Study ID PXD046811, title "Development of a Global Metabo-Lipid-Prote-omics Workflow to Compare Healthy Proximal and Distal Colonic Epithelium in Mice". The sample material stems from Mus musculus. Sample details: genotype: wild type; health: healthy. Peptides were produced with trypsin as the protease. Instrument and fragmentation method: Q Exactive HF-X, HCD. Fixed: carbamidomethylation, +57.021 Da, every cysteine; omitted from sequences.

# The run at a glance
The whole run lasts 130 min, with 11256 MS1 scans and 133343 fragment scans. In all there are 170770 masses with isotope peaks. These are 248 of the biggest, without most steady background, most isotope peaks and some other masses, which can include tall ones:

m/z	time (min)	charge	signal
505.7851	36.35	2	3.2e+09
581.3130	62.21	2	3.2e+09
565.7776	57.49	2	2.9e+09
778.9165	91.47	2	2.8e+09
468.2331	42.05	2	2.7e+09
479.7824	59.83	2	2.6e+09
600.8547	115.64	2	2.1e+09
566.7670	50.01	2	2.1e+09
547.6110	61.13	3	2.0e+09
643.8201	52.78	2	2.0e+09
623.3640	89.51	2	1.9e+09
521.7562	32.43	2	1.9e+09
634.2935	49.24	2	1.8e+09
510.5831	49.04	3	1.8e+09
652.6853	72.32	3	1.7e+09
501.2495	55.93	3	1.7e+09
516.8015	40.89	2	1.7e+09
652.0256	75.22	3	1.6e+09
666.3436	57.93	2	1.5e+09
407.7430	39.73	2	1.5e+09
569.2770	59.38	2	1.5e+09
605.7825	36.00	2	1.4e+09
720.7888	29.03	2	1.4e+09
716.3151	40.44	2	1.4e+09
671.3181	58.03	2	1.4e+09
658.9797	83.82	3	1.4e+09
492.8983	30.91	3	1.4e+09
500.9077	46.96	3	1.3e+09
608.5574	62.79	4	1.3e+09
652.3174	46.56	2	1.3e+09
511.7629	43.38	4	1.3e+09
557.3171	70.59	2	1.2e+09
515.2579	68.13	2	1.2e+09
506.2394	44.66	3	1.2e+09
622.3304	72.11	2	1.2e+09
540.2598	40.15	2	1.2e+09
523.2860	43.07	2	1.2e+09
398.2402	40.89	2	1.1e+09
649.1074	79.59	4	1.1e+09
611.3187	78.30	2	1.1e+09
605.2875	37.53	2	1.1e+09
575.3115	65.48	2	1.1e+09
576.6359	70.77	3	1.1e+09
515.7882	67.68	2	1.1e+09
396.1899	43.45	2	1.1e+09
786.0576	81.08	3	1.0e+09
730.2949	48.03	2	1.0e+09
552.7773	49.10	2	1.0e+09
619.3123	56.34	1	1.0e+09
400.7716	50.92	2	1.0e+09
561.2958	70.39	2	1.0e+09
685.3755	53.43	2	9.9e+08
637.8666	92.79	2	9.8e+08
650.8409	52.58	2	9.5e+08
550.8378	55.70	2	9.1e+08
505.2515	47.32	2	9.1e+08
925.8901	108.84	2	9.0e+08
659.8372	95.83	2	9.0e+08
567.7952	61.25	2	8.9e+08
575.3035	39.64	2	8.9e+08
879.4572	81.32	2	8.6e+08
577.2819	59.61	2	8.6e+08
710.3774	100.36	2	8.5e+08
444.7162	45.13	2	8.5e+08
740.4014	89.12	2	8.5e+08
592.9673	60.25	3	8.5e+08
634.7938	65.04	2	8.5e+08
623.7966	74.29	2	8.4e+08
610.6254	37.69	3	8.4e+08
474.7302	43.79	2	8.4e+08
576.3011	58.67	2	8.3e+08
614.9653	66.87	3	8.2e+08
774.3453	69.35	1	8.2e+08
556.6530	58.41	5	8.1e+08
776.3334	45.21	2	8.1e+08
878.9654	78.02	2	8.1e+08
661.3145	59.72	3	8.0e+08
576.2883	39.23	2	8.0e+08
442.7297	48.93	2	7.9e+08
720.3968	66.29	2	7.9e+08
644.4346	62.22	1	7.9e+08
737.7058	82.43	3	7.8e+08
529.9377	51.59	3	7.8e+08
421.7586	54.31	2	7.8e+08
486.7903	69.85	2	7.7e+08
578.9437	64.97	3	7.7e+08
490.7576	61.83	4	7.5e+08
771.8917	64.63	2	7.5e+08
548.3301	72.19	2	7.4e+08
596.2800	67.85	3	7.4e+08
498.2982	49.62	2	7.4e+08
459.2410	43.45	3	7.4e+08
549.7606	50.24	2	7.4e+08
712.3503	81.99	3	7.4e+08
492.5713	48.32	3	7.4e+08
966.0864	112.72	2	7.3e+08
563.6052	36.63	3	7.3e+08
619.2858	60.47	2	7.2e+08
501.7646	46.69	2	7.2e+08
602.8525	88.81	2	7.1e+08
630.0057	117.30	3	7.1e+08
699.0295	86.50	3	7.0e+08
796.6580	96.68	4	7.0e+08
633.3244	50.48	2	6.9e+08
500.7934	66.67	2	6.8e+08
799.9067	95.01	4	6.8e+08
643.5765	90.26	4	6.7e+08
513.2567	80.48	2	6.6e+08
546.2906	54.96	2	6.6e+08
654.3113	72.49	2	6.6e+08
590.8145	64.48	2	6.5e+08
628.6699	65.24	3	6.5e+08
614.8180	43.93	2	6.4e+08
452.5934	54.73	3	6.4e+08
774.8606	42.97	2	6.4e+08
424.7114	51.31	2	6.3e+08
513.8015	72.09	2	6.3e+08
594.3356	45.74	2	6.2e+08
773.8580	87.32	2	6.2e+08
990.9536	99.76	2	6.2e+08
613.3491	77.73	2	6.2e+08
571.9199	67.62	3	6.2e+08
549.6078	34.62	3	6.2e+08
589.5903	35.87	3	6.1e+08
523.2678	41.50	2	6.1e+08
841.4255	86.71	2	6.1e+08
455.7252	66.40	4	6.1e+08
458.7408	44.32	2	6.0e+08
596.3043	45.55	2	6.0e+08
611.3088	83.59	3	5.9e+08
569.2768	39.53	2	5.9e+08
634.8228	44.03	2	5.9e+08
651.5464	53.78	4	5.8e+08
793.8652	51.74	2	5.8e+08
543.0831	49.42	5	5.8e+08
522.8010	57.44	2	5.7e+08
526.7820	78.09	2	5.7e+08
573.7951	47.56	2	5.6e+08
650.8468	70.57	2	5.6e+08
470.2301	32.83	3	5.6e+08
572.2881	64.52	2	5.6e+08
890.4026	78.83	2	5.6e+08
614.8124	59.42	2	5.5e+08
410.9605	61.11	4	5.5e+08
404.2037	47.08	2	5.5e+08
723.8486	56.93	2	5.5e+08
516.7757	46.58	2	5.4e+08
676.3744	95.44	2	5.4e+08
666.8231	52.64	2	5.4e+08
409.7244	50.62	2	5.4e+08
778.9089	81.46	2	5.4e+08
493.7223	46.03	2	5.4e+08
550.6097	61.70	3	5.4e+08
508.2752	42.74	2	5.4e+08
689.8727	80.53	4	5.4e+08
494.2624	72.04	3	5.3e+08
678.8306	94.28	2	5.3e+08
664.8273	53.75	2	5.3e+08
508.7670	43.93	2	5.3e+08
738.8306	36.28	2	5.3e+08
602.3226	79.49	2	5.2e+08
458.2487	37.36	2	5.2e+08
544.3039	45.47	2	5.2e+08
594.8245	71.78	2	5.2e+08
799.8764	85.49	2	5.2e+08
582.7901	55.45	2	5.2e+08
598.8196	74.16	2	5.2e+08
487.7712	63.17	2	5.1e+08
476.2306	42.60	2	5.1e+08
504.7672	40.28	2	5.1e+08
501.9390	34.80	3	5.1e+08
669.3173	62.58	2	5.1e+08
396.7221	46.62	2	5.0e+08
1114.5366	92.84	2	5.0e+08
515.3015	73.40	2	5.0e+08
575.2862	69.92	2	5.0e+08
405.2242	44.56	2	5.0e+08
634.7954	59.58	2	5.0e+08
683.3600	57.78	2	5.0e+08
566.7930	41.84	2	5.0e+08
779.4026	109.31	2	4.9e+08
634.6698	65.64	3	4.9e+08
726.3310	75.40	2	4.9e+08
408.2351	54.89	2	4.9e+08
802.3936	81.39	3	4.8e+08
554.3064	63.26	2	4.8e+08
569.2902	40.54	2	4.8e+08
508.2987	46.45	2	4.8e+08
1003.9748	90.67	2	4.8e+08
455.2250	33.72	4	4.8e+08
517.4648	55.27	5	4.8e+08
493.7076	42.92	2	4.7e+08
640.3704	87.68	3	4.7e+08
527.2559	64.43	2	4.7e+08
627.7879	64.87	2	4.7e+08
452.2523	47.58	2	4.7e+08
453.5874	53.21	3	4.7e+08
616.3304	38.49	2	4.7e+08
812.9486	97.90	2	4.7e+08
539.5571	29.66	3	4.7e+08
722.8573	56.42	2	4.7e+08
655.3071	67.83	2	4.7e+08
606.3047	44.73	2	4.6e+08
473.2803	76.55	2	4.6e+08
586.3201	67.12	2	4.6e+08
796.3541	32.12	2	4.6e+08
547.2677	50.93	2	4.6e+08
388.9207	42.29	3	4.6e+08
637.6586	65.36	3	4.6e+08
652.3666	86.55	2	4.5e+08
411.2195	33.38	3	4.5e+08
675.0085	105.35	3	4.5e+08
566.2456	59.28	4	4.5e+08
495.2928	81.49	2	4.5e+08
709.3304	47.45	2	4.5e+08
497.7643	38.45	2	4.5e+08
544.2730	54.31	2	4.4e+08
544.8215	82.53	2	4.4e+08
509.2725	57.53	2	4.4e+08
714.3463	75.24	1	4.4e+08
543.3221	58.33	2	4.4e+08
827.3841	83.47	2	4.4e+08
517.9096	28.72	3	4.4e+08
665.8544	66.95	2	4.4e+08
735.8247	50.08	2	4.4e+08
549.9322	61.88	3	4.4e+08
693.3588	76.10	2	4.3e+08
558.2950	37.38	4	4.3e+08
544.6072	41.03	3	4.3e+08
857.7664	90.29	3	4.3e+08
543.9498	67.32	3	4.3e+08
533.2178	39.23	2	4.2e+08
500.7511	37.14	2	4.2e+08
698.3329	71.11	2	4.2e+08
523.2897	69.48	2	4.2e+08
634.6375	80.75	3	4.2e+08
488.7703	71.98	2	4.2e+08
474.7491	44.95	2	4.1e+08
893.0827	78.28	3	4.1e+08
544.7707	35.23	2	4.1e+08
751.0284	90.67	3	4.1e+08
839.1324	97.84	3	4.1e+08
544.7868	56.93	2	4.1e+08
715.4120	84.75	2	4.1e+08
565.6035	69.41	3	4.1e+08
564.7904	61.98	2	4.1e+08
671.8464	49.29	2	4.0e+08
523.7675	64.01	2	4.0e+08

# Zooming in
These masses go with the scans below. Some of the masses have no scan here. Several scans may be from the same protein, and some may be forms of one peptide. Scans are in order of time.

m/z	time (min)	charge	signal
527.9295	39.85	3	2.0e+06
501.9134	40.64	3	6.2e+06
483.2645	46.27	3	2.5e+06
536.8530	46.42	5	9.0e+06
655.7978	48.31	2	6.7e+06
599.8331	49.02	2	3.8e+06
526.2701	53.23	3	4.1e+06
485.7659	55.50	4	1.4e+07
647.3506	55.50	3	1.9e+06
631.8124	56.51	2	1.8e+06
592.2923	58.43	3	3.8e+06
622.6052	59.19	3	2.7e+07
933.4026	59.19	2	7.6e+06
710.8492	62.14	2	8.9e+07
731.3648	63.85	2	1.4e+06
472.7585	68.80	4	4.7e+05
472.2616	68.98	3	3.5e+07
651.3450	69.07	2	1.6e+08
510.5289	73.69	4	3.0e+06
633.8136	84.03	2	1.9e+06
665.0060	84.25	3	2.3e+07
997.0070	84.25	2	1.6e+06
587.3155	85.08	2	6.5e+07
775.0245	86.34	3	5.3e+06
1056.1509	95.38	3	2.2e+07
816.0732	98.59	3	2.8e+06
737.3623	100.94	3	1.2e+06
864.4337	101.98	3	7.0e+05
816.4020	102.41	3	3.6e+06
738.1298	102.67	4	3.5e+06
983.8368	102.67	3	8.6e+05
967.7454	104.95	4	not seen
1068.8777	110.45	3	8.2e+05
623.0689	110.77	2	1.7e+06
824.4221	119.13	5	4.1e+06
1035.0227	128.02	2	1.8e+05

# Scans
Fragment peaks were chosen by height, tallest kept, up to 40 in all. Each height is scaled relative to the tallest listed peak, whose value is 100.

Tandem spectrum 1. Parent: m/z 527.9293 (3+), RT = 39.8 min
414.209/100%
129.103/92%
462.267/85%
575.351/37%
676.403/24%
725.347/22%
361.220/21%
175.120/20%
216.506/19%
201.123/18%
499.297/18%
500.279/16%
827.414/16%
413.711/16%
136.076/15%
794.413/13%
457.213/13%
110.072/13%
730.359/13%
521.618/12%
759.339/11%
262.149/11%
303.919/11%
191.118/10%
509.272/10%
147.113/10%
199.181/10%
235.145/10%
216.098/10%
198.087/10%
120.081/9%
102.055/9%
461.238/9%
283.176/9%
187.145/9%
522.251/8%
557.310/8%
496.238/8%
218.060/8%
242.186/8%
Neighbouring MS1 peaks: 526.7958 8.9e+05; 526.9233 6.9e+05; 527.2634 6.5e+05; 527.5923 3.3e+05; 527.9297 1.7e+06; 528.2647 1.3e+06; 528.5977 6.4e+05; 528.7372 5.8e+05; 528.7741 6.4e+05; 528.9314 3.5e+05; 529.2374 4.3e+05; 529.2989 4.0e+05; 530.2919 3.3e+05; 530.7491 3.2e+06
Marked peaks:
462.267	y4+
575.351	y5+
676.403	y6+
361.220	y3+
175.120	y1+
759.339	b7+
262.149	y2+
522.251	parent-NH3+++
242.186	b2+
Proposed peptide: IKGCADNM[Oxidation]TLTVSR, almost certain, 99%
Source protein: PDZ and LIM domain protein 1 (Pdlim1, O70400)

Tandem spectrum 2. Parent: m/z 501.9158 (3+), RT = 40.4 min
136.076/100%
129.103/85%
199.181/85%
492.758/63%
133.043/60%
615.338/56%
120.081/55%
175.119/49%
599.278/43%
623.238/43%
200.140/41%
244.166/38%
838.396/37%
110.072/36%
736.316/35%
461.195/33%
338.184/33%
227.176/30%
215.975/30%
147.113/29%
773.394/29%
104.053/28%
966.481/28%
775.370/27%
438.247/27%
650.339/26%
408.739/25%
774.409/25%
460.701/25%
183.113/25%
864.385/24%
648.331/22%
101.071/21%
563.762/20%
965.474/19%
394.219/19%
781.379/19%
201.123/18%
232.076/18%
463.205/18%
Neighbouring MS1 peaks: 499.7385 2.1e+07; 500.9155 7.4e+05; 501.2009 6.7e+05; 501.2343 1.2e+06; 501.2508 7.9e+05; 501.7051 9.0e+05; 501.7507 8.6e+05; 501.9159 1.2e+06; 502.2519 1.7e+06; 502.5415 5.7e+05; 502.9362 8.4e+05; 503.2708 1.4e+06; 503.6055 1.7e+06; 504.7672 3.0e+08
Marked peaks:
133.043	imm. C(cam)
120.081	imm. F
175.119	y1+
623.238	y4+
110.072	imm. H
736.316	y5+
864.385	y6+
101.071	imm. Q
394.219	b4+
463.205	y3+
Proposed peptide: KGAHFVQLCCQR, almost certain, 99%
Source protein: Methylcrotonoyl-CoA carboxylase beta chain, mitochondrial (Mccc2, Q3ULD5)

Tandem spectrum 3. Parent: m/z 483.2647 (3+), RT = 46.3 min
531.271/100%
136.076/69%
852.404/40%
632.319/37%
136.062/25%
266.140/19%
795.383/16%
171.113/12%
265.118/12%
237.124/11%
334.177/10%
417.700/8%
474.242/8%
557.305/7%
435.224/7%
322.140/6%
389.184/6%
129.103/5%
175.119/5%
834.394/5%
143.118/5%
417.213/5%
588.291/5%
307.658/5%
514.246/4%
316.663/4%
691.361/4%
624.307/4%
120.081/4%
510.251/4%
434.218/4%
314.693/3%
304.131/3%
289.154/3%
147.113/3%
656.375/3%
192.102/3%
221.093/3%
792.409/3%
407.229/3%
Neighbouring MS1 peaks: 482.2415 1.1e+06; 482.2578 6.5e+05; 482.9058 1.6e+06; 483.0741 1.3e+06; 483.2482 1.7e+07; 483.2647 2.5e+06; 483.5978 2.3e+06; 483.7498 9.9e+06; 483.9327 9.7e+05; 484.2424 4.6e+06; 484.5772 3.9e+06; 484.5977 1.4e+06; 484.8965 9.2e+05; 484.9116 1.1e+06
Marked peaks:
171.113	b2+
557.305	b5+
129.103	y1-H2O+
143.118	a2+
691.361	y6+
147.113	y1+
656.375	b6+
792.409	y7+
Proposed peptide: GLRTEVTSDTLQK, highly likely, 90%
Source protein: Integrin beta-4 (Itgb4, A2A863)
Likely also present: LGYTPVCR (2+), giving y1+ 175.119, b3+ 334.177, y3+ 434.218, b4+ 435.224, y4+ 531.271, y5+ 632.319, y6+ 795.383, y7+ 852.404

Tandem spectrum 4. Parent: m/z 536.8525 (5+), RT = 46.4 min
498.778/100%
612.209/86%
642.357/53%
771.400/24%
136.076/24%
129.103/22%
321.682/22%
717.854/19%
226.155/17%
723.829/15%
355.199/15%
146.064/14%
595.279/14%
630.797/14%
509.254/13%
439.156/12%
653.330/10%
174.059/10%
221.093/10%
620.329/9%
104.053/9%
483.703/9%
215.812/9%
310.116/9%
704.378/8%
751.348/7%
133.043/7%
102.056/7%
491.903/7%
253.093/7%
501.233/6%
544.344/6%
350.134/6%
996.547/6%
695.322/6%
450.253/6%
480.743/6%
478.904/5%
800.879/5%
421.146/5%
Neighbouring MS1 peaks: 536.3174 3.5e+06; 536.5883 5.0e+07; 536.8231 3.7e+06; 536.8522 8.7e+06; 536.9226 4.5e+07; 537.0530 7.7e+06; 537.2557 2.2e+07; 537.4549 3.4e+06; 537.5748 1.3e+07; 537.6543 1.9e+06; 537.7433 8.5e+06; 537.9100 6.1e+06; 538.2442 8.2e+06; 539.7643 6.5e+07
Marked peaks:
136.076	imm. Y
129.103	y1-H2O+
704.378	y6+
751.348	b11++
133.043	imm. C(cam)
102.056	imm. E
501.233	b11+++
544.344	y5+
800.879	b12++
Proposed peptide: LRDHHRHPECYVCTDCGINLK, about even, 60%
Source protein: PDZ and LIM domain protein 1 (Pdlim1, O70400), if the peptide is right

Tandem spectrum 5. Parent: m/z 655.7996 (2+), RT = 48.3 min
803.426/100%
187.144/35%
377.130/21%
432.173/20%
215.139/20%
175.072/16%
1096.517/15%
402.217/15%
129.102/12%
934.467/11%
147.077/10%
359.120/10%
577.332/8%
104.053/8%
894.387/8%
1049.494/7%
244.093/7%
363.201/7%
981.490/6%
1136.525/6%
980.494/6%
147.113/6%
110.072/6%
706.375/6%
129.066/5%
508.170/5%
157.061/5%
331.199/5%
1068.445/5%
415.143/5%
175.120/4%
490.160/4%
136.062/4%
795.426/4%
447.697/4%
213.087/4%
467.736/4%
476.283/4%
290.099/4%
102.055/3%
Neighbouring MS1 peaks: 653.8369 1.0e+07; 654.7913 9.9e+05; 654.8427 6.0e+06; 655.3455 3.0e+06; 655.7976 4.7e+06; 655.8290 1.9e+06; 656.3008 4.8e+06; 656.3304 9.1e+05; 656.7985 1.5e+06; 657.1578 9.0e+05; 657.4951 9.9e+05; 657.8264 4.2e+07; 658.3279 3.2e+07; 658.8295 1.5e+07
Marked peaks:
803.426	y7+
187.144	internal-TI-CO
377.130	b4+
215.139	internal-TI
175.072	b2+
402.217	y7++
934.467	y8+
147.077	a2+
359.120	b4-H2O+
577.332	y5+
104.053	imm. M
1049.494	y9+
244.093	b3-H2O+
363.201	y3+
1136.525	y10+
706.375	y6+
508.170	b5+
157.061	b2-H2O+
175.120	y1+
490.160	b5-H2O+
467.736	y8++
476.283	y4+
290.099	internal-SSD
102.055	imm. E
Proposed peptide: SSSDMPETITSR, almost certain, 99%
Source protein: Signal peptide peptidase (Hm13, Q9D8V0)

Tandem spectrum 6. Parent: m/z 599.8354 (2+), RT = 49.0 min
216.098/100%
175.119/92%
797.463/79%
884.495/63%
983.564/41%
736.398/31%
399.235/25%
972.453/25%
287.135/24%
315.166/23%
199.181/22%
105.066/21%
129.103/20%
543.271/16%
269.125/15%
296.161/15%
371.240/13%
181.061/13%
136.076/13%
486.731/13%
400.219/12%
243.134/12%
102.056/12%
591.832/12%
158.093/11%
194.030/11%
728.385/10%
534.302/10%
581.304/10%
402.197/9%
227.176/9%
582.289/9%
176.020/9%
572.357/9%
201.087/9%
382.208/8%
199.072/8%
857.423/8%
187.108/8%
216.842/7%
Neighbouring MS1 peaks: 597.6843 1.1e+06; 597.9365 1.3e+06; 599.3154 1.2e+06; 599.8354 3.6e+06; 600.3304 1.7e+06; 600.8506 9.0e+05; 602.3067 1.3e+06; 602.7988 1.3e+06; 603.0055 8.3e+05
Marked peaks:
216.098	b2+
175.119	y1+
797.463	y7+
884.495	y8+
983.564	y9+
399.235	y7++
315.166	b3+
158.093	y1-NH3+
402.197	b4+
572.357	y5+
199.072	b2-NH3+
187.108	internal-VS
Proposed peptide: SQVSPQGLQVR, highly likely, 90%
Source protein: Integrin beta-4 (Itgb4, A2A863)

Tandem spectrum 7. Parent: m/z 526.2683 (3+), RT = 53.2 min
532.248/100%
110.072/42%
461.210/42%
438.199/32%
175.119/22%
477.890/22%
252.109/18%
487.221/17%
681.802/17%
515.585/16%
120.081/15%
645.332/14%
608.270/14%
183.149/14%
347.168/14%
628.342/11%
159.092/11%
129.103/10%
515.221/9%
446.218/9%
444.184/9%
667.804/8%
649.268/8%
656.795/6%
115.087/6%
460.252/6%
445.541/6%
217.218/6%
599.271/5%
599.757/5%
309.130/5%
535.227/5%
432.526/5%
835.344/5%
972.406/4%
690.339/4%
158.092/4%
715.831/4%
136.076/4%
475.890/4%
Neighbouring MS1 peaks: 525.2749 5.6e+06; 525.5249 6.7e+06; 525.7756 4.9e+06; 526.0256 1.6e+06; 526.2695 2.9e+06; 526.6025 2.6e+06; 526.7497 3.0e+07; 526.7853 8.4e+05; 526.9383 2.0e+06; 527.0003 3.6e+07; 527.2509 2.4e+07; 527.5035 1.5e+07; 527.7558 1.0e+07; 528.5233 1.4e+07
Marked peaks:
175.119	y1+
120.081	imm. F
628.342	y6+
446.218	b4+
460.252	y4+
690.339	b6+
158.092	b3++
Proposed peptide: RSAMPFTASPAPSTR, more likely than not, 80%
Source protein: PDZ and LIM domain protein 1 (Pdlim1, O70400), if the peptide is right

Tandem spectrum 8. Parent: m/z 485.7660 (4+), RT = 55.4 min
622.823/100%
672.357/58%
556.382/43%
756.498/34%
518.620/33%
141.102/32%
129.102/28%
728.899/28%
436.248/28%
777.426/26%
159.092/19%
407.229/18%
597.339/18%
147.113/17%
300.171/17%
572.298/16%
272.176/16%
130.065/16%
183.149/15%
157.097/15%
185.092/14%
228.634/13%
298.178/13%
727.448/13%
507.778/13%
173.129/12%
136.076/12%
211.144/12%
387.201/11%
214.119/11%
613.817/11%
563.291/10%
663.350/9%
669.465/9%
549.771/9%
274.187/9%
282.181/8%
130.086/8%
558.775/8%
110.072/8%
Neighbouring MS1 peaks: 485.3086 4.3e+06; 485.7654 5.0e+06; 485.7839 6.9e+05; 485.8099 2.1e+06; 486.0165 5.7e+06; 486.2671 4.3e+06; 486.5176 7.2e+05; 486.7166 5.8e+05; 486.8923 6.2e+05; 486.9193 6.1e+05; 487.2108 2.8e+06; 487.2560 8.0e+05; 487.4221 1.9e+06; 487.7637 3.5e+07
Marked peaks:
622.823	y10++
672.357	y11++
518.620	y13+++
129.102	y1-H2O+
728.899	y12++
777.426	y13++
159.092	imm. W
407.229	y3+
597.339	b5+
147.113	y1+
300.171	b2+
572.298	y9++
272.176	a2+
183.149	internal-PL-CO
157.097	internal-SP-CO
185.092	internal-SP
298.178	internal-SPL
507.778	y8++
136.076	imm. Y
211.144	internal-PL
387.201	b3+
613.817	y10-H2O++
563.291	y9-H2O++
663.350	y11-H2O++
130.086	y1-NH3+
110.072	imm. H
Proposed peptide: IWSPLVTEEGKRHPYK, almost certain, 99%
Source protein: PDZ and LIM domain protein 1 (Pdlim1, O70400)
Likely also present: GGVSLPALKK (2+), giving b3+ 214.119, y5+ 556.382, y6+ 669.465, y7+ 756.498

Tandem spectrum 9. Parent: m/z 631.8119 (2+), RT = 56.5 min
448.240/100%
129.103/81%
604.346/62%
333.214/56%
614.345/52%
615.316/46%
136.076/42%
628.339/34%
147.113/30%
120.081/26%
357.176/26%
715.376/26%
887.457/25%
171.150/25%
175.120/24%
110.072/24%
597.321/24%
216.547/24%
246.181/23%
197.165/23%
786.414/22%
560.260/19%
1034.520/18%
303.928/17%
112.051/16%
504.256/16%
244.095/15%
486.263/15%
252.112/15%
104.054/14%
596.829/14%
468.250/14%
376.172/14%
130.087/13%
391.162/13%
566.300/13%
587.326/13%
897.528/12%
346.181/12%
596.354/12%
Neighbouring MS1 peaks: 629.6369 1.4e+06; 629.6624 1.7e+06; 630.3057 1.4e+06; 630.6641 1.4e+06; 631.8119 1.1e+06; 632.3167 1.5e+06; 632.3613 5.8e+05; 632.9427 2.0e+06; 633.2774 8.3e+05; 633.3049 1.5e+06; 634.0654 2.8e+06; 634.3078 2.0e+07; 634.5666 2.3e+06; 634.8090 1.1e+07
Marked peaks:
628.339	y6+
120.081	imm. F
357.176	internal-TASP
715.376	y7+
887.457	y9+
175.120	y1+
786.414	y8+
1034.520	y10+
104.054	imm. M
376.172	b3+
566.300	y11++
Proposed peptide: MPFTASPAPSTR, almost certain, 99%
Source protein: PDZ and LIM domain protein 1 (Pdlim1, O70400)

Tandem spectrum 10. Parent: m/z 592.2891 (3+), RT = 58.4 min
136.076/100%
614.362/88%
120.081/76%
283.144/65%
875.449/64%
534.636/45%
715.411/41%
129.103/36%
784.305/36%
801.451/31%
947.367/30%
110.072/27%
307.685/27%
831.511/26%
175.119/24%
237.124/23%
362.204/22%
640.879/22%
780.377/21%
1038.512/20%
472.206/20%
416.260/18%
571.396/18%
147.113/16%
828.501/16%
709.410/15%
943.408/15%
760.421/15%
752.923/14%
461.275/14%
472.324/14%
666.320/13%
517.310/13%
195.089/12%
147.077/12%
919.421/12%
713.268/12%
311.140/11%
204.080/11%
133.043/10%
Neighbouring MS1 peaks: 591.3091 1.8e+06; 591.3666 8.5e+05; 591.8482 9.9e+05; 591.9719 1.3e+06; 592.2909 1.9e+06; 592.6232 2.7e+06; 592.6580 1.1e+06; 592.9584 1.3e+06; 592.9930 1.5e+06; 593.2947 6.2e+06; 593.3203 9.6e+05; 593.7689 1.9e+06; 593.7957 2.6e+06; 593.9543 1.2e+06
Marked peaks:
136.076	imm. Y
614.362	y5+
715.411	y6+
784.305	b8+
947.367	b9+
110.072	imm. H
307.685	y5++
175.119	y1+
416.260	y3+
828.501	y7+
517.310	y4+
195.089	b2+
713.268	b7+
133.043	imm. C(cam)
Proposed peptide: GHTACADAYLTPTIQR, almost certain, 99%
Source protein: 5-oxoprolinase (Oplah, Q8K010)

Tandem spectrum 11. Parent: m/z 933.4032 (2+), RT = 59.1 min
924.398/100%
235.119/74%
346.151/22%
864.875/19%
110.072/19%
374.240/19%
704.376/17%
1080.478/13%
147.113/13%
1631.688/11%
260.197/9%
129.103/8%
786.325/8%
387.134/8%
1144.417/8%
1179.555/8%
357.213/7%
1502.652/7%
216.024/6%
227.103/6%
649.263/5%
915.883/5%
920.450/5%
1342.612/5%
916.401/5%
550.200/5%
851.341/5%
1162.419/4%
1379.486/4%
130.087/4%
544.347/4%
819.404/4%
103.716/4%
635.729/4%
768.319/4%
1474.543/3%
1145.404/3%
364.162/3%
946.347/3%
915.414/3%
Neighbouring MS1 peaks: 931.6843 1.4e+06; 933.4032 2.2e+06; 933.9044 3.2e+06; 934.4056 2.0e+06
Marked peaks:
924.398	parent-H2O++
235.119	b2+
346.151	b3-H2O+
864.875	y14++
110.072	imm. H
374.240	y3+
704.376	y6+
1080.478	y9+
147.113	y1+
1631.688	y13+
260.197	y2+
129.103	y1-H2O+
786.325	b6+
387.134	internal-PEC
1144.417	b9-H2O+
1179.555	y10+
357.213	y3-NH3+
1502.652	y12+
227.103	internal-PE
649.263	internal-PECYV
920.450	y8+
1342.612	y11+
550.200	internal-PECY
851.341	b14-H2O++
1379.486	b11+
130.087	y1-NH3+
544.347	y5+
819.404	y7+
768.319	b6-H2O+
364.162	b3+
946.347	b7+
Proposed peptide: HPECYVCTDCGINLK, almost certain, 99%
Source protein: PDZ and LIM domain protein 1 (Pdlim1, O70400)

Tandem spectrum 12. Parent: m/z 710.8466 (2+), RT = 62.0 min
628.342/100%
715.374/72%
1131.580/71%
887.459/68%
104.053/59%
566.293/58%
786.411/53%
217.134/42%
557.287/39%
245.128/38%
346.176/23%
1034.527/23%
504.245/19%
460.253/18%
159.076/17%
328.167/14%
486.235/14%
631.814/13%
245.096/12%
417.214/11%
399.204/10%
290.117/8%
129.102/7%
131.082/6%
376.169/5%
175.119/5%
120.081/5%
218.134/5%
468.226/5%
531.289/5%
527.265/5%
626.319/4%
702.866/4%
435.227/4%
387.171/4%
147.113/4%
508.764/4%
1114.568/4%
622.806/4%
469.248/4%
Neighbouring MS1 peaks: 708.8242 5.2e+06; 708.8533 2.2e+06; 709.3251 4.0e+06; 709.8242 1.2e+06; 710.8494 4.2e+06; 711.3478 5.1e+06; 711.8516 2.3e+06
Against scan 9, this peptide measures about 158.07 Da heavier. Recurring here: scan 9's y1+, y6+, y7+, y8+, y9+, y10+ and y11++.
Marked peaks:
628.342	y6+
715.374	y7+
1131.580	y11+
887.459	y9+
104.053	imm. M
566.293	y11++
786.411	y8+
217.134	internal-PF-CO
557.287	y11-H2O++
245.128	internal-PF
346.176	y3-NH3+
1034.527	y10+
504.245	internal-PFTAS
460.253	y4+
159.076	b2+
631.814	y12++
417.214	internal-PFTA
290.117	b3+
131.082	a2+
376.169	internal-MPF
175.119	y1+
120.081	imm. F
218.134	internal-PF-CO isotope
531.289	y5+
435.227	y9-H2O++
387.171	b4+
508.764	y10-H2O++
622.806	y12-H2O++
Proposed peptide: SAMPFTASPAPSTR, almost certain, 99%
Source protein: PDZ and LIM domain protein 1 (Pdlim1, O70400)

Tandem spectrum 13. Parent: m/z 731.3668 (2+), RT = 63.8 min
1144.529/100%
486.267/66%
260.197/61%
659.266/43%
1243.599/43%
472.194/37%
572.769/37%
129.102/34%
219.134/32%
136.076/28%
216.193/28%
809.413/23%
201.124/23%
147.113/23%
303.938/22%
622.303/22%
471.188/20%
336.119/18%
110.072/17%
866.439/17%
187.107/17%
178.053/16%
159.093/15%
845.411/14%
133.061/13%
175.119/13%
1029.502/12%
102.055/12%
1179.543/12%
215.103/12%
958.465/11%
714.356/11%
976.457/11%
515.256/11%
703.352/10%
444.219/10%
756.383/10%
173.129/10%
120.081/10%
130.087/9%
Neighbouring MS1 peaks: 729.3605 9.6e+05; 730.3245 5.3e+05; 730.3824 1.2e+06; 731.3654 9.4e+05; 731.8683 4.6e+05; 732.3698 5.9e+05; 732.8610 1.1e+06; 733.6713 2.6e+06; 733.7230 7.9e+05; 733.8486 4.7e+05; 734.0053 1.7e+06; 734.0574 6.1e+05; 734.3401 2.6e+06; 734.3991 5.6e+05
Marked peaks:
1144.529	b10+
486.267	b4+
659.266	internal-PPEGYD
1243.599	b11+
572.769	b10++
219.134	y2+
136.076	imm. Y
809.413	b7+
201.124	y2-H2O+
622.303	b11++
336.119	internal-GYD
866.439	b8+
187.107	internal-DV-CO
1029.502	b9+
102.055	a1+
215.103	internal-DV
976.457	y9+
515.256	b9++
Proposed peptide: ERVTPPEGYDVVT, almost certain, 99%
Source protein: PDZ and LIM domain protein 1 (Pdlim1, O70400)

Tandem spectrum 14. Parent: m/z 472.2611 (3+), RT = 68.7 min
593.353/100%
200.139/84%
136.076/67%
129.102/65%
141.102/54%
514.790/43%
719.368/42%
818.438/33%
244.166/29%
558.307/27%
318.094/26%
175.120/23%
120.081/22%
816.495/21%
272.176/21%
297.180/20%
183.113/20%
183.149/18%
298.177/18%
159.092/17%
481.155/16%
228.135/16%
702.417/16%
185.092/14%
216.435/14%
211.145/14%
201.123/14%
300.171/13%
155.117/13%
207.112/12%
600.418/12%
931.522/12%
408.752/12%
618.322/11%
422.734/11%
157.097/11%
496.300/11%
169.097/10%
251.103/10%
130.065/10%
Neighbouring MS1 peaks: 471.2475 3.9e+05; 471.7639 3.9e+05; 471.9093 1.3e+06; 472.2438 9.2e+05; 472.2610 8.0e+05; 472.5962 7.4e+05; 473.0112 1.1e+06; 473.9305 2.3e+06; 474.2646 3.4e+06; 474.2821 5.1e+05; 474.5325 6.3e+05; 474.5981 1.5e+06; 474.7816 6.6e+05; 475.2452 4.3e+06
Marked peaks:
514.790	y9++
719.368	y6+
818.438	y7+
558.307	y10++
175.120	y1+
272.176	a2+
298.177	internal-SPL
159.092	imm. W
300.171	b2+
931.522	y8+
618.322	y5+
Proposed peptide: IWSPLVTEEGKR, almost certain, 99%
Source protein: PDZ and LIM domain protein 1 (Pdlim1, O70400)

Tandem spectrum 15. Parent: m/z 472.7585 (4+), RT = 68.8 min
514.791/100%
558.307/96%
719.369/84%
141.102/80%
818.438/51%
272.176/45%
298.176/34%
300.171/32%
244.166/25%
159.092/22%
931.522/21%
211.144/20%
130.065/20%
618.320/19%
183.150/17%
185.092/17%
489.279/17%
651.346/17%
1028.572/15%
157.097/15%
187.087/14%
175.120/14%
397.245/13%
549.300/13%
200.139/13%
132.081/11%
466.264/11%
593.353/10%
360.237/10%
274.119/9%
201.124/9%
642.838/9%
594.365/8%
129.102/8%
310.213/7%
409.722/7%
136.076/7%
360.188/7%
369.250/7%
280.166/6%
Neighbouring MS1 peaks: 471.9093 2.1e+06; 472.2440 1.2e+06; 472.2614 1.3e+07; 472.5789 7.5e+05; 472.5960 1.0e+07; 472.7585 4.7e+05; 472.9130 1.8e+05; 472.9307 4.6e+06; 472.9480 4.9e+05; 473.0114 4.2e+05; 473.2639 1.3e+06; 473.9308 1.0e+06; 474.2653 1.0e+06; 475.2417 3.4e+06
Marked peaks:
514.791	y9++
558.307	y10++
719.369	y6+
818.438	y7+
272.176	internal-IW-CO
298.176	internal-SPL
300.171	internal-IW
159.092	imm. W
931.522	y8+
211.144	internal-PL
618.320	y5+
183.150	internal-PL-CO
185.092	internal-SP
489.279	y4+
651.346	y11++
1028.572	y9+
157.097	internal-SP-CO
175.120	y1+
397.245	internal-SPLV
549.300	y10-H2O++
466.264	y8++
360.237	y3+
274.119	internal-WS
201.124	internal-VT
642.838	y11-NH3++
310.213	internal-PLV
409.722	y7++
360.188	y6++
280.166	internal-SPL-H2O
Proposed peptide: SEQKIWSPLVTEEGKR selected as M+1, almost certain, 99%
Source protein: PDZ and LIM domain protein 1 (Pdlim1, O70400)

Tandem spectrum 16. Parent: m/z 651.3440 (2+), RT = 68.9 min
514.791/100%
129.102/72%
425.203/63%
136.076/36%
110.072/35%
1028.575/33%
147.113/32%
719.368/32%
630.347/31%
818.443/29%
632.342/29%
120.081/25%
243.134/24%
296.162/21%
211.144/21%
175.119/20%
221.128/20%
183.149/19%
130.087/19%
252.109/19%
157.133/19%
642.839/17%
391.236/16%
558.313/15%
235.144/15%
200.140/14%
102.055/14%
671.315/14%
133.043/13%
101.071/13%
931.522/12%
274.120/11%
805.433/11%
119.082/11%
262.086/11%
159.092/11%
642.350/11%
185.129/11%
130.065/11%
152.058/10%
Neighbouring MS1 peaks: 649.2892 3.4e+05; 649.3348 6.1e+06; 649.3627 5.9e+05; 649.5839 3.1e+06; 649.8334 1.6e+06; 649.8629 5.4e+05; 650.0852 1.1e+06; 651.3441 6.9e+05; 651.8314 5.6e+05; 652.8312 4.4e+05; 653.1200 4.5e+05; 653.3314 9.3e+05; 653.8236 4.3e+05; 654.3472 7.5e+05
Against scan 14, this peptide measures about 113.09 Da lighter. Recurring here: that scan's y1+, y6+, y7+, y8+, y9++ and y10++.
Marked peaks:
514.791	y9++
1028.575	y9+
719.368	y6+
818.443	y7+
175.119	y1+
642.839	parent-NH3++
558.313	y10++
102.055	imm. E
931.522	y8+
274.120	b2+
159.092	imm. W
Proposed peptide: WSPLVTEEGKR, almost certain, 99%
Source protein: PDZ and LIM domain protein 1 (Pdlim1, O70400)

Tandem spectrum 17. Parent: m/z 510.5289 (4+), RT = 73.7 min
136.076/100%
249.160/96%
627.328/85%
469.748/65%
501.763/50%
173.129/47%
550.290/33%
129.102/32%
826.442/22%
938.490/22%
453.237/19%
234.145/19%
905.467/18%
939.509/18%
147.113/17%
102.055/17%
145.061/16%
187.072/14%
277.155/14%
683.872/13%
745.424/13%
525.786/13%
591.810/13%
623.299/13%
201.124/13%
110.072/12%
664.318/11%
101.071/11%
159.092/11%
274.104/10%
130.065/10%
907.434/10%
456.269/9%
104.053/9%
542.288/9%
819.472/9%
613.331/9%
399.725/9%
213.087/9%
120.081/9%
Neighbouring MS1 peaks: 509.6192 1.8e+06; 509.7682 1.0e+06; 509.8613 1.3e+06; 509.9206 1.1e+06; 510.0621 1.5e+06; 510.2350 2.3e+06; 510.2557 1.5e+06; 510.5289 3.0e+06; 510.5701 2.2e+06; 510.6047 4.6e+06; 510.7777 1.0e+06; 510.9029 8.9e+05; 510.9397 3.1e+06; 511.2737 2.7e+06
Marked peaks:
136.076	imm. Y
501.763	y9++
550.290	y10++
826.442	b6+
453.237	y8++
905.467	y8+
623.299	y5+
110.072	imm. H
159.092	imm. W
104.053	imm. M
120.081	imm. F
Proposed peptide: KIHFNWLPPPGKPMGYR selected as M+1, highly likely, 90%
Source protein: Integrin beta-4 (Itgb4, A2A863)

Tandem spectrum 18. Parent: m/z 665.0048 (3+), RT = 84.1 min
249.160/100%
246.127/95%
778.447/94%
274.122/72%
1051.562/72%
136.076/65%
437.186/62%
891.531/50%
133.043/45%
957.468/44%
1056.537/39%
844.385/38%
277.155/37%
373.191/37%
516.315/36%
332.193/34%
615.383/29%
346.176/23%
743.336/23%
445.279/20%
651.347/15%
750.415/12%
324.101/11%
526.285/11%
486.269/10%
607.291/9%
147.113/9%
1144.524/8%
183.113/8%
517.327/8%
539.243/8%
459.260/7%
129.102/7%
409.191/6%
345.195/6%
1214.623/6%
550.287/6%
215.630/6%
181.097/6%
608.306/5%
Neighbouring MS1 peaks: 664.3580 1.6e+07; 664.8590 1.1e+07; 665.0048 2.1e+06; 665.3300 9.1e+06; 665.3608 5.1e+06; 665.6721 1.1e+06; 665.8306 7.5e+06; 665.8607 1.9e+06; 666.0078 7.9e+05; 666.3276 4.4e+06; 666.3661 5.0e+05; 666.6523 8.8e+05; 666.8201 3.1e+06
Compared with scan 13, the neutral mass is about 531.27 Da heavier. Recurring here: scan 13's b4+ and b10+. Shifted by that mass: scan 13's y2+ to 750.415 (y6+ here).
Marked peaks:
136.076	imm. Y
651.347	y5+
750.415	y6+
486.269	b4+
1144.524	b10+
Proposed peptide: ERVTPPEGYDVVTVFRE, highly likely, 90%
Source protein: PDZ and LIM domain protein 1 (Pdlim1, O70400)
Likely also present: LYCIYVAIGQK (2+), giving y1+ 147.113, b2+ 277.155, y3+ 332.193, b3+ 437.186, y4+ 445.279, y5+ 516.315, y6+ 615.383, y7+ 778.447, y8+ 891.531, y9+ 1051.562, y10+ 1214.623

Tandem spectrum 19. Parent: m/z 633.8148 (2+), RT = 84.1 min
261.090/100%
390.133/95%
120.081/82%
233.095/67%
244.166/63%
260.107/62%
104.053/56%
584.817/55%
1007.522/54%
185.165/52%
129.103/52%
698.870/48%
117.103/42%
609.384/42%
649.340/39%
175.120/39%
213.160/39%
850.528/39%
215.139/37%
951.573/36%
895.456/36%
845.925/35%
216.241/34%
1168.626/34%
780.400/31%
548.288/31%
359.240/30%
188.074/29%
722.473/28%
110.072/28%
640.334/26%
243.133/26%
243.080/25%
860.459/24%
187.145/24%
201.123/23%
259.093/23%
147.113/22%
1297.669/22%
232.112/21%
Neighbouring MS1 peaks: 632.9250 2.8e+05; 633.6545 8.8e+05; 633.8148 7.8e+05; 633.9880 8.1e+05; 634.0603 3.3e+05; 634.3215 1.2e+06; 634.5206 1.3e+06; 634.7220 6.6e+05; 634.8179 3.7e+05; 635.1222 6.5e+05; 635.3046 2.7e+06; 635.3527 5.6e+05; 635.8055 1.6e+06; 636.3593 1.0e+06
Marked peaks:
120.081	imm. F
244.166	y2+
260.107	b2+
1007.522	y9+
129.103	y1-H2O+
860.459	y8+
147.113	y1+
232.112	a2+
Proposed peptide: VCFGDFPTVPK, highly likely, 90%
Source protein: Zinc phosphodiesterase ELAC protein 2 (Elac2, Q80Y81)
Likely also present: MEEIVEGCTGALHILAR (3+), giving y1+ 175.120, b2+ 261.090, y3+ 359.240, b3+ 390.133, y5+ 609.384, y6+ 722.473, y8+ 850.528, y9+ 951.573, y11+ 1168.626, y12+ 1297.669

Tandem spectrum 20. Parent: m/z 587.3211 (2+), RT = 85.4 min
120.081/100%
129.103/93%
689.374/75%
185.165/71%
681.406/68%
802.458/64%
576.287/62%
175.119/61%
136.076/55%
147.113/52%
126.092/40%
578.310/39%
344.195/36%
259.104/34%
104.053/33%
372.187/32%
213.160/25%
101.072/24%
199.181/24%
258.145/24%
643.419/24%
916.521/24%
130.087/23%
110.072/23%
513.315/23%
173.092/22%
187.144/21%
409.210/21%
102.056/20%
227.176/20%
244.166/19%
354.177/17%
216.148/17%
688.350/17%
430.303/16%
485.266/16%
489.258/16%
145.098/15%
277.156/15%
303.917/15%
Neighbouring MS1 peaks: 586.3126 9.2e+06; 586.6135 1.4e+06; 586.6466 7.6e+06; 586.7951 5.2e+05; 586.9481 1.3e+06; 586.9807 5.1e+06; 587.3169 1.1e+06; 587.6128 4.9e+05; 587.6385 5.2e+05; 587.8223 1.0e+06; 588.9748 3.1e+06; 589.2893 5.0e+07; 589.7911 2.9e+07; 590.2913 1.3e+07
Marked peaks:
689.374	y5+
802.458	y6+
576.287	y4+
175.119	y1+
344.195	a5+
259.104	b4+
372.187	b5+
101.072	imm. Q
354.177	b5-H2O+
489.258	y3+
Proposed peptide: SGGGLLLSWQR, almost certain, 99%
Source protein: Protein mono-ADP-ribosyltransferase PARP10 (Parp10, Q8CIE4)

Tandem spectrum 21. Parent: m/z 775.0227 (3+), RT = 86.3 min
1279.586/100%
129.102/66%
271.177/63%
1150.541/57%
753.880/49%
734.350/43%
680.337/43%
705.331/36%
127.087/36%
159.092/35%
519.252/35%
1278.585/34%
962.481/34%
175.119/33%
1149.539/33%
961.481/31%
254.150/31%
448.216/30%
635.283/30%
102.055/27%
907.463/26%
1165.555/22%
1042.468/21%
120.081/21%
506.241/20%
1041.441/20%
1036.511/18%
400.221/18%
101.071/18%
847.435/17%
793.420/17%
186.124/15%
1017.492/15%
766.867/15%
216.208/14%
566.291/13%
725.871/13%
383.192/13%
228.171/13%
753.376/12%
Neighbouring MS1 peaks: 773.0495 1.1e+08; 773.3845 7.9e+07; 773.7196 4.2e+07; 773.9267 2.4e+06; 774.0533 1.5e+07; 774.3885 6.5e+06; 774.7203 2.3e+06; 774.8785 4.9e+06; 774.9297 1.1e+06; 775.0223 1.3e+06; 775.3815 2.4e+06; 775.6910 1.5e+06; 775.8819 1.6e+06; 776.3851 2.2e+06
Marked peaks:
680.337	y5+
175.119	y1+
635.283	b10-H2O++
102.055	a1+
907.463	y7+
1165.555	y9+
1041.441	b8-H2O+
1036.511	y8+
101.071	imm. Q
793.420	y6+
1017.492	y16++
566.291	y4+
Proposed peptide: ECDQLRQEVEENLNEVYR, highly likely, 90%
Source protein: Integrin beta-4 (Itgb4, A2A863)

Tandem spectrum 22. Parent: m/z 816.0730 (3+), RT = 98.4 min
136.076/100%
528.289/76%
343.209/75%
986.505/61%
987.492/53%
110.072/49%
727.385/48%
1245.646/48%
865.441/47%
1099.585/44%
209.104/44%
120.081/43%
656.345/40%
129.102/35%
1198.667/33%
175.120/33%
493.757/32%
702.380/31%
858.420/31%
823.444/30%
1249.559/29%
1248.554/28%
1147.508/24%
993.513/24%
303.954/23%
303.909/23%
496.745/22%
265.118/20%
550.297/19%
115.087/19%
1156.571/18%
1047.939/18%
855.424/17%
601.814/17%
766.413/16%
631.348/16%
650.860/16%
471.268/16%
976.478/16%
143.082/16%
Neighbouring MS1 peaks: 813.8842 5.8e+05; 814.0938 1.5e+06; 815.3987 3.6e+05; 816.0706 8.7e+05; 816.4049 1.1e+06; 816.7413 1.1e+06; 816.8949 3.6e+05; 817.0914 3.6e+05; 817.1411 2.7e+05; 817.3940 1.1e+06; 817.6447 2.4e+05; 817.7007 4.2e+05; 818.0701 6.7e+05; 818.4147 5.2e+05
Marked peaks:
136.076	imm. Y
528.289	y6+
343.209	y3+
986.505	b9+
727.385	y8+
1099.585	b10+
656.345	y7+
1198.667	b11+
175.120	y1+
493.757	b9++
858.420	y9+
823.444	b8+
1249.559	y12+ isotope
1248.554	y12+
1147.508	y11+
550.297	b10++
766.413	b7+
471.268	y5+
Proposed peptide: RPNGDILGYLVTCEMAQGGAPAR, almost certain, 99%
Source protein: Integrin beta-4 (Itgb4, A2A863)

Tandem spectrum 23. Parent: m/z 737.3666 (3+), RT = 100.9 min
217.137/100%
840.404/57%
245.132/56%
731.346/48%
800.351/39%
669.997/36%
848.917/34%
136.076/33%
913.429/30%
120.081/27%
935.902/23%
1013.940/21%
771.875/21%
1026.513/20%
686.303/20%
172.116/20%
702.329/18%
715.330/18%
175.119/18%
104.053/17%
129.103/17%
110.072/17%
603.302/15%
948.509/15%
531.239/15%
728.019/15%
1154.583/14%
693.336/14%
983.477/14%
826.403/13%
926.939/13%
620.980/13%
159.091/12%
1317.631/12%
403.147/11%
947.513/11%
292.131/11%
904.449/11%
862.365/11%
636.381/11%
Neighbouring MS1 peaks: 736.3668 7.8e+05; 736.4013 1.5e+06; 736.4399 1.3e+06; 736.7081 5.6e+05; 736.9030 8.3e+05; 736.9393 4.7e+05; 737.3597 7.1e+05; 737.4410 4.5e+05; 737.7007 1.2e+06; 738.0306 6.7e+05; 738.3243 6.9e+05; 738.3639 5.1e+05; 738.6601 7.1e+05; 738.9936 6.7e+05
Marked peaks:
217.137	a2+
245.132	b2+
800.351	y7+
136.076	imm. Y
913.429	y8+
1026.513	y9+
686.303	y6+
715.330	y12-NH3++
175.119	y1+
104.053	imm. M
110.072	imm. H
1154.583	y10+
983.477	y17++
926.939	y16++
1317.631	y11+
292.131	internal-YQ
Proposed peptide: MLLGYSVEYQLLNGGEMHR, almost certain, 99%
Source protein: Integrin beta-4 (Itgb4, A2A863)

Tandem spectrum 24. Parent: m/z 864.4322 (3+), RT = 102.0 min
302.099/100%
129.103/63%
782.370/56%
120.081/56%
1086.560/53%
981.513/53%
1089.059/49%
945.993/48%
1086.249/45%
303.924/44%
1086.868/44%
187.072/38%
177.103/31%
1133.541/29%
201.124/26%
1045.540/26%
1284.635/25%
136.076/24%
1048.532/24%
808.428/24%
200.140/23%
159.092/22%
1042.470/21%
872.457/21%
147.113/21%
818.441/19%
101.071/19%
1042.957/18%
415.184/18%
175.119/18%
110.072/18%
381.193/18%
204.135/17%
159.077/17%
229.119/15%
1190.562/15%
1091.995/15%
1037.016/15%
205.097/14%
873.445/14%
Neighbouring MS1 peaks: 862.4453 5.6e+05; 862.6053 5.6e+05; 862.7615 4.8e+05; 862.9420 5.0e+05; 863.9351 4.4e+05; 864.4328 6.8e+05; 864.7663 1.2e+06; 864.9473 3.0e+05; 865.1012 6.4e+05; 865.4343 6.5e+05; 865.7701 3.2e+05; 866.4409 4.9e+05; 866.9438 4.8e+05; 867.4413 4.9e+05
Marked peaks:
302.099	b3+
129.103	y1-H2O+
120.081	imm. F
981.513	y17++
1089.059	y19++
945.993	y16++
187.072	b2+
177.103	internal-GF-CO
201.124	internal-LS
1045.540	y18++
136.076	imm. Y
808.428	y14++
872.457	y15++
147.113	y1+
818.441	y8+
101.071	imm. Q
415.184	b4+
204.135	y3++
159.077	a2+
229.119	internal-DL
205.097	internal-GF
Proposed peptide: DADLSQAFQTYTIYRPGAEGFLK, almost certain, 99%
Source protein: Serine/threonine-protein kinase Nek3 (Nek3, Q9R0A5)

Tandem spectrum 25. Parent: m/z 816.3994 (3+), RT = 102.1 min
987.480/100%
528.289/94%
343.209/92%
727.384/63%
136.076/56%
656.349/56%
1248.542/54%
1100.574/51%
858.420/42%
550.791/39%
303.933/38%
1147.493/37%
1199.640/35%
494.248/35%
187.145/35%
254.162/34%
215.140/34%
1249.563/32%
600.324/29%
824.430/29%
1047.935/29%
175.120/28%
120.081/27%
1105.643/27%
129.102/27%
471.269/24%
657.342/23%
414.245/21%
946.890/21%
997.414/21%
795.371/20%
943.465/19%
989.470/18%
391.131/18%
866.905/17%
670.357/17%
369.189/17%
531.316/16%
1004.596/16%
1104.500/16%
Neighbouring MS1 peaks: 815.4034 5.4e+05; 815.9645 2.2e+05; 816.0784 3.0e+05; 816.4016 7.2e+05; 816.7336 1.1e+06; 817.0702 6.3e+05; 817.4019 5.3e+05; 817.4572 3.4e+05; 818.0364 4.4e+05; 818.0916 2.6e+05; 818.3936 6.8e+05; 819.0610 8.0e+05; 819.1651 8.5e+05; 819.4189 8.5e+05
Relative to scan 22, the neutral mass is about 0.98 Da heavier. The peaks in common include scan 22's y3+, y5+, y6+, y7+, y8+, y9+, y11+ and y12+. Shifted by that mass, divided by the ion's charge: that scan's b8+ to 824.430, b9+ to 987.480, b9++ to 494.248, b10+ to 1100.574, b10++ to 550.791.
Marked peaks:
987.480	b9+
528.289	y6+
343.209	y3+
727.384	y8+
136.076	imm. Y
656.349	y7+
1248.542	y12+
1100.574	b10+
858.420	y9+
550.791	b10++
1147.493	y11+
1199.640	b11+
494.248	b9++
254.162	b2+
600.324	b11++
824.430	b8+
175.120	y1+
471.269	y5+
414.245	y4+
391.131	internal-TCE
369.189	b3+
Proposed peptide: RPN[Deamidated]GDILGYLVTCEMAQGGAPAR, highly likely, 95%
Source protein: Integrin beta-4 (Itgb4, A2A863)

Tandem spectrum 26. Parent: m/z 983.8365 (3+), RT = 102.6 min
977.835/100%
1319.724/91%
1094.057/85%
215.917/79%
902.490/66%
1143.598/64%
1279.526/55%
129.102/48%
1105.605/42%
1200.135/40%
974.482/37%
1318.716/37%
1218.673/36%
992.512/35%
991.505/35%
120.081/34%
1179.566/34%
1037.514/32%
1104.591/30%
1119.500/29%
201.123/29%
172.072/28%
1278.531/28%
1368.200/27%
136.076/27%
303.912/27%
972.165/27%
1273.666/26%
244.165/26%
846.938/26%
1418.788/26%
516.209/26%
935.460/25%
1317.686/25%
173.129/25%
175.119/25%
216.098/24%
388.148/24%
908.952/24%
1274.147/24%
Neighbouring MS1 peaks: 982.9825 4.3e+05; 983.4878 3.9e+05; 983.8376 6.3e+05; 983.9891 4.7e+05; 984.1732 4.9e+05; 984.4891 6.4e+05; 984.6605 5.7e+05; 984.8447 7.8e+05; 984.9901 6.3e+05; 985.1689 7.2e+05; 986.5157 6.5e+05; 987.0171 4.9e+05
Marked peaks:
977.835	parent-H2O+++
1094.057	y20++
902.490	y8+
1143.598	y21++
1200.135	y22++
120.081	imm. F
1037.514	y19++
1273.666	y23++
175.119	y1+
216.098	b2+
908.952	y17++
Proposed peptide: QSTSFLVLQEILESDGKGDPNKPSGFR, highly likely, 90%
Source protein: PDZ and LIM domain protein 1 (Pdlim1, O70400)

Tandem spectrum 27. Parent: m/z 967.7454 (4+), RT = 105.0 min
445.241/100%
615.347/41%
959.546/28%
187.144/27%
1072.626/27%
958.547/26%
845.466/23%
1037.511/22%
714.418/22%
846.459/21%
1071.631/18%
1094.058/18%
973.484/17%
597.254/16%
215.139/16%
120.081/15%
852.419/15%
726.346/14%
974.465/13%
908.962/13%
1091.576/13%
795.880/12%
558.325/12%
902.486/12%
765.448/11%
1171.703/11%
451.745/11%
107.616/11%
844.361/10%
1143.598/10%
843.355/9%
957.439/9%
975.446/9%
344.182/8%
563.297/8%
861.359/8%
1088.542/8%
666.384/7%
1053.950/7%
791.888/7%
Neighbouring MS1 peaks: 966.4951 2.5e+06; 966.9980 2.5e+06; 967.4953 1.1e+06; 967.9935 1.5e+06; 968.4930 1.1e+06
Compared with scan 26, the neutral mass is about 918.46 Da heavier. Recurring here: that scan's y8+, y17++, y19++, y20++ and y21++.
Marked peaks:
1037.511	y19++
1094.058	y20++
973.484	y18++
597.254	b5+
120.081	imm. F
852.419	y16++
726.346	b13-H2O++
908.962	y17++
795.880	y15++
902.486	y8+
451.745	y8++
1143.598	y21++
563.297	y5+
791.888	b14++
Proposed peptide: [Gln->pyro-Glu]-QELNEPPKQSTSFLVLQEILESDGKGDPNKPSGFR, highly likely, 90%
Source protein: PDZ and LIM domain protein 1 (Pdlim1, O70400)
Likely also present: TIEECEVILMVGLPGSGK (2+), giving b2+ 215.139, b3+ 344.182, y5+ 445.241, y6+ 558.325, y7+ 615.347, y8+ 714.418, y11+ 1071.631

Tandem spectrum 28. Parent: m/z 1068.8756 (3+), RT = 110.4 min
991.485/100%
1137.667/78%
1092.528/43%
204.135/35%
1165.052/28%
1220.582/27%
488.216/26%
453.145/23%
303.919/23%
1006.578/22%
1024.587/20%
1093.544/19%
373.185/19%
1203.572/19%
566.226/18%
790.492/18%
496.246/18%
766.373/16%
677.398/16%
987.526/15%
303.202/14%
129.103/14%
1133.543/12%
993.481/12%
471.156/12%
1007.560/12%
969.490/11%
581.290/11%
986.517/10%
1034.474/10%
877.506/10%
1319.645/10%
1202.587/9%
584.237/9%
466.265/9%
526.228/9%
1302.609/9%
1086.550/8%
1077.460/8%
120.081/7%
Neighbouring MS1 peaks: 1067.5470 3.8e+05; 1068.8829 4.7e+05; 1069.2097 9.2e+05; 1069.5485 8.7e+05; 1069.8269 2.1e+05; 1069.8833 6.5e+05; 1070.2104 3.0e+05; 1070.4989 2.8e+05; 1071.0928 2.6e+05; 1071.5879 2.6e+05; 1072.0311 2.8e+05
Marked peaks:
991.485	y9+
1137.667	b10+
1092.528	y10+
204.135	y2+
1220.582	y11+
488.216	internal-PFQD
1006.578	b9-H2O+
1024.587	b9+
373.185	internal-PFQ
1203.572	y11-NH3+
496.246	y9++
766.373	y7+
677.398	b6+
303.202	y3+
129.103	y1-H2O+
993.481	y26+++
581.290	y5+
1034.474	y18++
877.506	b8+
1319.645	y12+
1202.587	y11-H2O+
466.265	y4+
526.228	internal-PQGQD
120.081	imm. F
Proposed peptide: LLIEHALSFLPFQDCTVQTPQGQDYVGK, almost certain, 99%
Source protein: Uridine-cytidine kinase-like 1 (Uckl1, Q91YL3)

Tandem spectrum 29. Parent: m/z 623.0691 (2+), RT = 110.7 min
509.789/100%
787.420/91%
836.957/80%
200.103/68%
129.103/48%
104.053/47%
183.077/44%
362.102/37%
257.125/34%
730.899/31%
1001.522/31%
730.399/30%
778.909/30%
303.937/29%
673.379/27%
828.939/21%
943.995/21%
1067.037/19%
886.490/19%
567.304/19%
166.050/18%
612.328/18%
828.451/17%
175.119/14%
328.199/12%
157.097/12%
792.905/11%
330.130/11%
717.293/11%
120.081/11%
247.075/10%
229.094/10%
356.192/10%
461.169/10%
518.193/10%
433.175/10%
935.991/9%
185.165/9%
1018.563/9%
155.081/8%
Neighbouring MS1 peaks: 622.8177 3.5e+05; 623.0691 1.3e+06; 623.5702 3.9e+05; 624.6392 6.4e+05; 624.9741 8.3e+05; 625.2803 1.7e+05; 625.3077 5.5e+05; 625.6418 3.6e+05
Marked peaks: none
Proposed peptide: unassigned

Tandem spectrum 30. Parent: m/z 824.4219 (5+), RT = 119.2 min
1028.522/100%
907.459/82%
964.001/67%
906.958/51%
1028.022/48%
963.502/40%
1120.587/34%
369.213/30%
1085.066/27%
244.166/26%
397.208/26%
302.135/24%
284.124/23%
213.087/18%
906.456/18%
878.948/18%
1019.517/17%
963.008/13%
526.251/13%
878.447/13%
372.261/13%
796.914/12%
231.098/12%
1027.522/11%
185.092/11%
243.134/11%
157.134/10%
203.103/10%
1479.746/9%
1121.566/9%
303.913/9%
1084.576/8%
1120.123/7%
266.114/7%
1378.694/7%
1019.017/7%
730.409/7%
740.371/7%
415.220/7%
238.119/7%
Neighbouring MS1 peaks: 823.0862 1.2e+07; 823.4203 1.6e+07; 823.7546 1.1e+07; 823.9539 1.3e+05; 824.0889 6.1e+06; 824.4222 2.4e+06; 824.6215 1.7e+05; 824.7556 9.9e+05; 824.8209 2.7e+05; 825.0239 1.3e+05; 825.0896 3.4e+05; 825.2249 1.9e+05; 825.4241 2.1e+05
Marked peaks: none
Proposed peptide: no peptide assigned

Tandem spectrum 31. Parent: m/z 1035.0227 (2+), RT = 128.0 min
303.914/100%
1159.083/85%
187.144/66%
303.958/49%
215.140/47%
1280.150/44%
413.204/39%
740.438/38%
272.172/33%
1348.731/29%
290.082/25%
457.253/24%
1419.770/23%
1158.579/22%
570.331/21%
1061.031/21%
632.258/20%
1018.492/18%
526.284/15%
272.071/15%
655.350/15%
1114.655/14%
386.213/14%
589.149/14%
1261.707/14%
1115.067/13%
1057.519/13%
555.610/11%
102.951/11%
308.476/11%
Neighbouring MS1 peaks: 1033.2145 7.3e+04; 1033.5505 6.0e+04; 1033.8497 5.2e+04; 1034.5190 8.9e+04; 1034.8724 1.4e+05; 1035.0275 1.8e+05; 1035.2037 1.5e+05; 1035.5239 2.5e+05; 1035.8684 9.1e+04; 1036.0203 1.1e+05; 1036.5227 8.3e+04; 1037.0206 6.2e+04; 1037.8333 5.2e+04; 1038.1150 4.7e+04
Marked peaks:
740.438	y7+
272.172	y2+
1348.731	y12+
290.082	b2+
457.253	y4+
1419.770	y13+
570.331	y5+
632.258	b5-H2O+
272.071	b2-H2O+
1114.655	y10+
386.213	y3+
1261.707	y11+
Proposed peptide: ECVNFASFNFLGLLANPR, almost certain, 99%
Source protein: Serine palmitoyltransferase 1 (Sptlc1, O35704)

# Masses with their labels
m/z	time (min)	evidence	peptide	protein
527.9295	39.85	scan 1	IKGCADNM[Oxidation]TLTVSR	Pdlim1
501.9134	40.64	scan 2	KGAHFVQLCCQR	Mccc2
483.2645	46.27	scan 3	GLRTEVTSDTLQK	Itgb4
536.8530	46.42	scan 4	LRDHHRHPECYVCTDCGINLK (uncertain)	Pdlim1, if the peptide is right
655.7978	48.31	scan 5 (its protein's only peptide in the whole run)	SSSDMPETITSR	Hm13 (rests on one peptide)
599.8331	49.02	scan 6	SQVSPQGLQVR	Itgb4
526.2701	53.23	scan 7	RSAMPFTASPAPSTR (uncertain)	Pdlim1, if the peptide is right
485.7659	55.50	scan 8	IWSPLVTEEGKRHPYK	Pdlim1
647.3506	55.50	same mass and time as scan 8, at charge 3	IWSPLVTEEGKRHPYK	Pdlim1
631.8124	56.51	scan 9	MPFTASPAPSTR	Pdlim1
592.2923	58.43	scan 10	GHTACADAYLTPTIQR	Oplah
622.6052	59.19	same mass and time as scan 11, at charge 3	HPECYVCTDCGINLK	Pdlim1
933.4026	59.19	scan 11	HPECYVCTDCGINLK	Pdlim1
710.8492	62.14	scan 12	SAMPFTASPAPSTR	Pdlim1
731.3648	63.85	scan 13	ERVTPPEGYDVVT	Pdlim1
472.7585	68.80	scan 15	SEQKIWSPLVTEEGKR selected as M+1	Pdlim1
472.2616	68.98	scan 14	IWSPLVTEEGKR	Pdlim1
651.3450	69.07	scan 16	WSPLVTEEGKR	Pdlim1
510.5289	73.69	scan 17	KIHFNWLPPPGKPMGYR selected as M+1	Itgb4
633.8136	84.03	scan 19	VCFGDFPTVPK	Elac2
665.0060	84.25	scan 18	ERVTPPEGYDVVTVFRE	Pdlim1
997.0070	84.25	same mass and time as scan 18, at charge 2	ERVTPPEGYDVVTVFRE	Pdlim1
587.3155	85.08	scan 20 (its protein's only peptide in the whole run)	SGGGLLLSWQR	Parp10 (rests on one peptide)
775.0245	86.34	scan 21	ECDQLRQEVEENLNEVYR	Itgb4
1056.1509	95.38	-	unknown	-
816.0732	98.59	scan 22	RPNGDILGYLVTCEMAQGGAPAR	Itgb4
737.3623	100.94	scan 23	MLLGYSVEYQLLNGGEMHR	Itgb4
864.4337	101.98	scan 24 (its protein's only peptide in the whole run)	DADLSQAFQTYTIYRPGAEGFLK	Nek3 (rests on one peptide)
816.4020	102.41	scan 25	RPN[Deamidated]GDILGYLVTCEMAQGGAPAR	Itgb4
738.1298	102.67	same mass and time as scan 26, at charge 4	QSTSFLVLQEILESDGKGDPNKPSGFR	Pdlim1
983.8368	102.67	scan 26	QSTSFLVLQEILESDGKGDPNKPSGFR	Pdlim1
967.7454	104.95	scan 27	[Gln->pyro-Glu]-QELNEPPKQSTSFLVLQEILESDGKGDPNKPSGFR	Pdlim1
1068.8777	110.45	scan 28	LLIEHALSFLPFQDCTVQTPQGQDYVGK	Uckl1
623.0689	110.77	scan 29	unknown	-
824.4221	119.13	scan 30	unknown	-
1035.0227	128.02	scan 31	ECVNFASFNFLGLLANPR	Sptlc1

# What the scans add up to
- Scans 1, 8, 9, 11, 12, 13, 14, 15, 16, 18, 26 and 27: 12 peptides of PDZ and LIM domain protein 1 (Pdlim1, O70400). These scans cover residues 70-103, 123-136, 202-236, 278-292 and 311-327 of its 327 residues. Scans 4 and 7 may belong here too.
- Scans 3, 6, 17, 21, 22, 23 and 25: 6 peptides of Integrin beta-4 (Itgb4, A2A863). These scans cover residues 100-110, 381-393, 841-858, 1144-1160, 1552-1570 and 1662-1684 of its 1818 residues.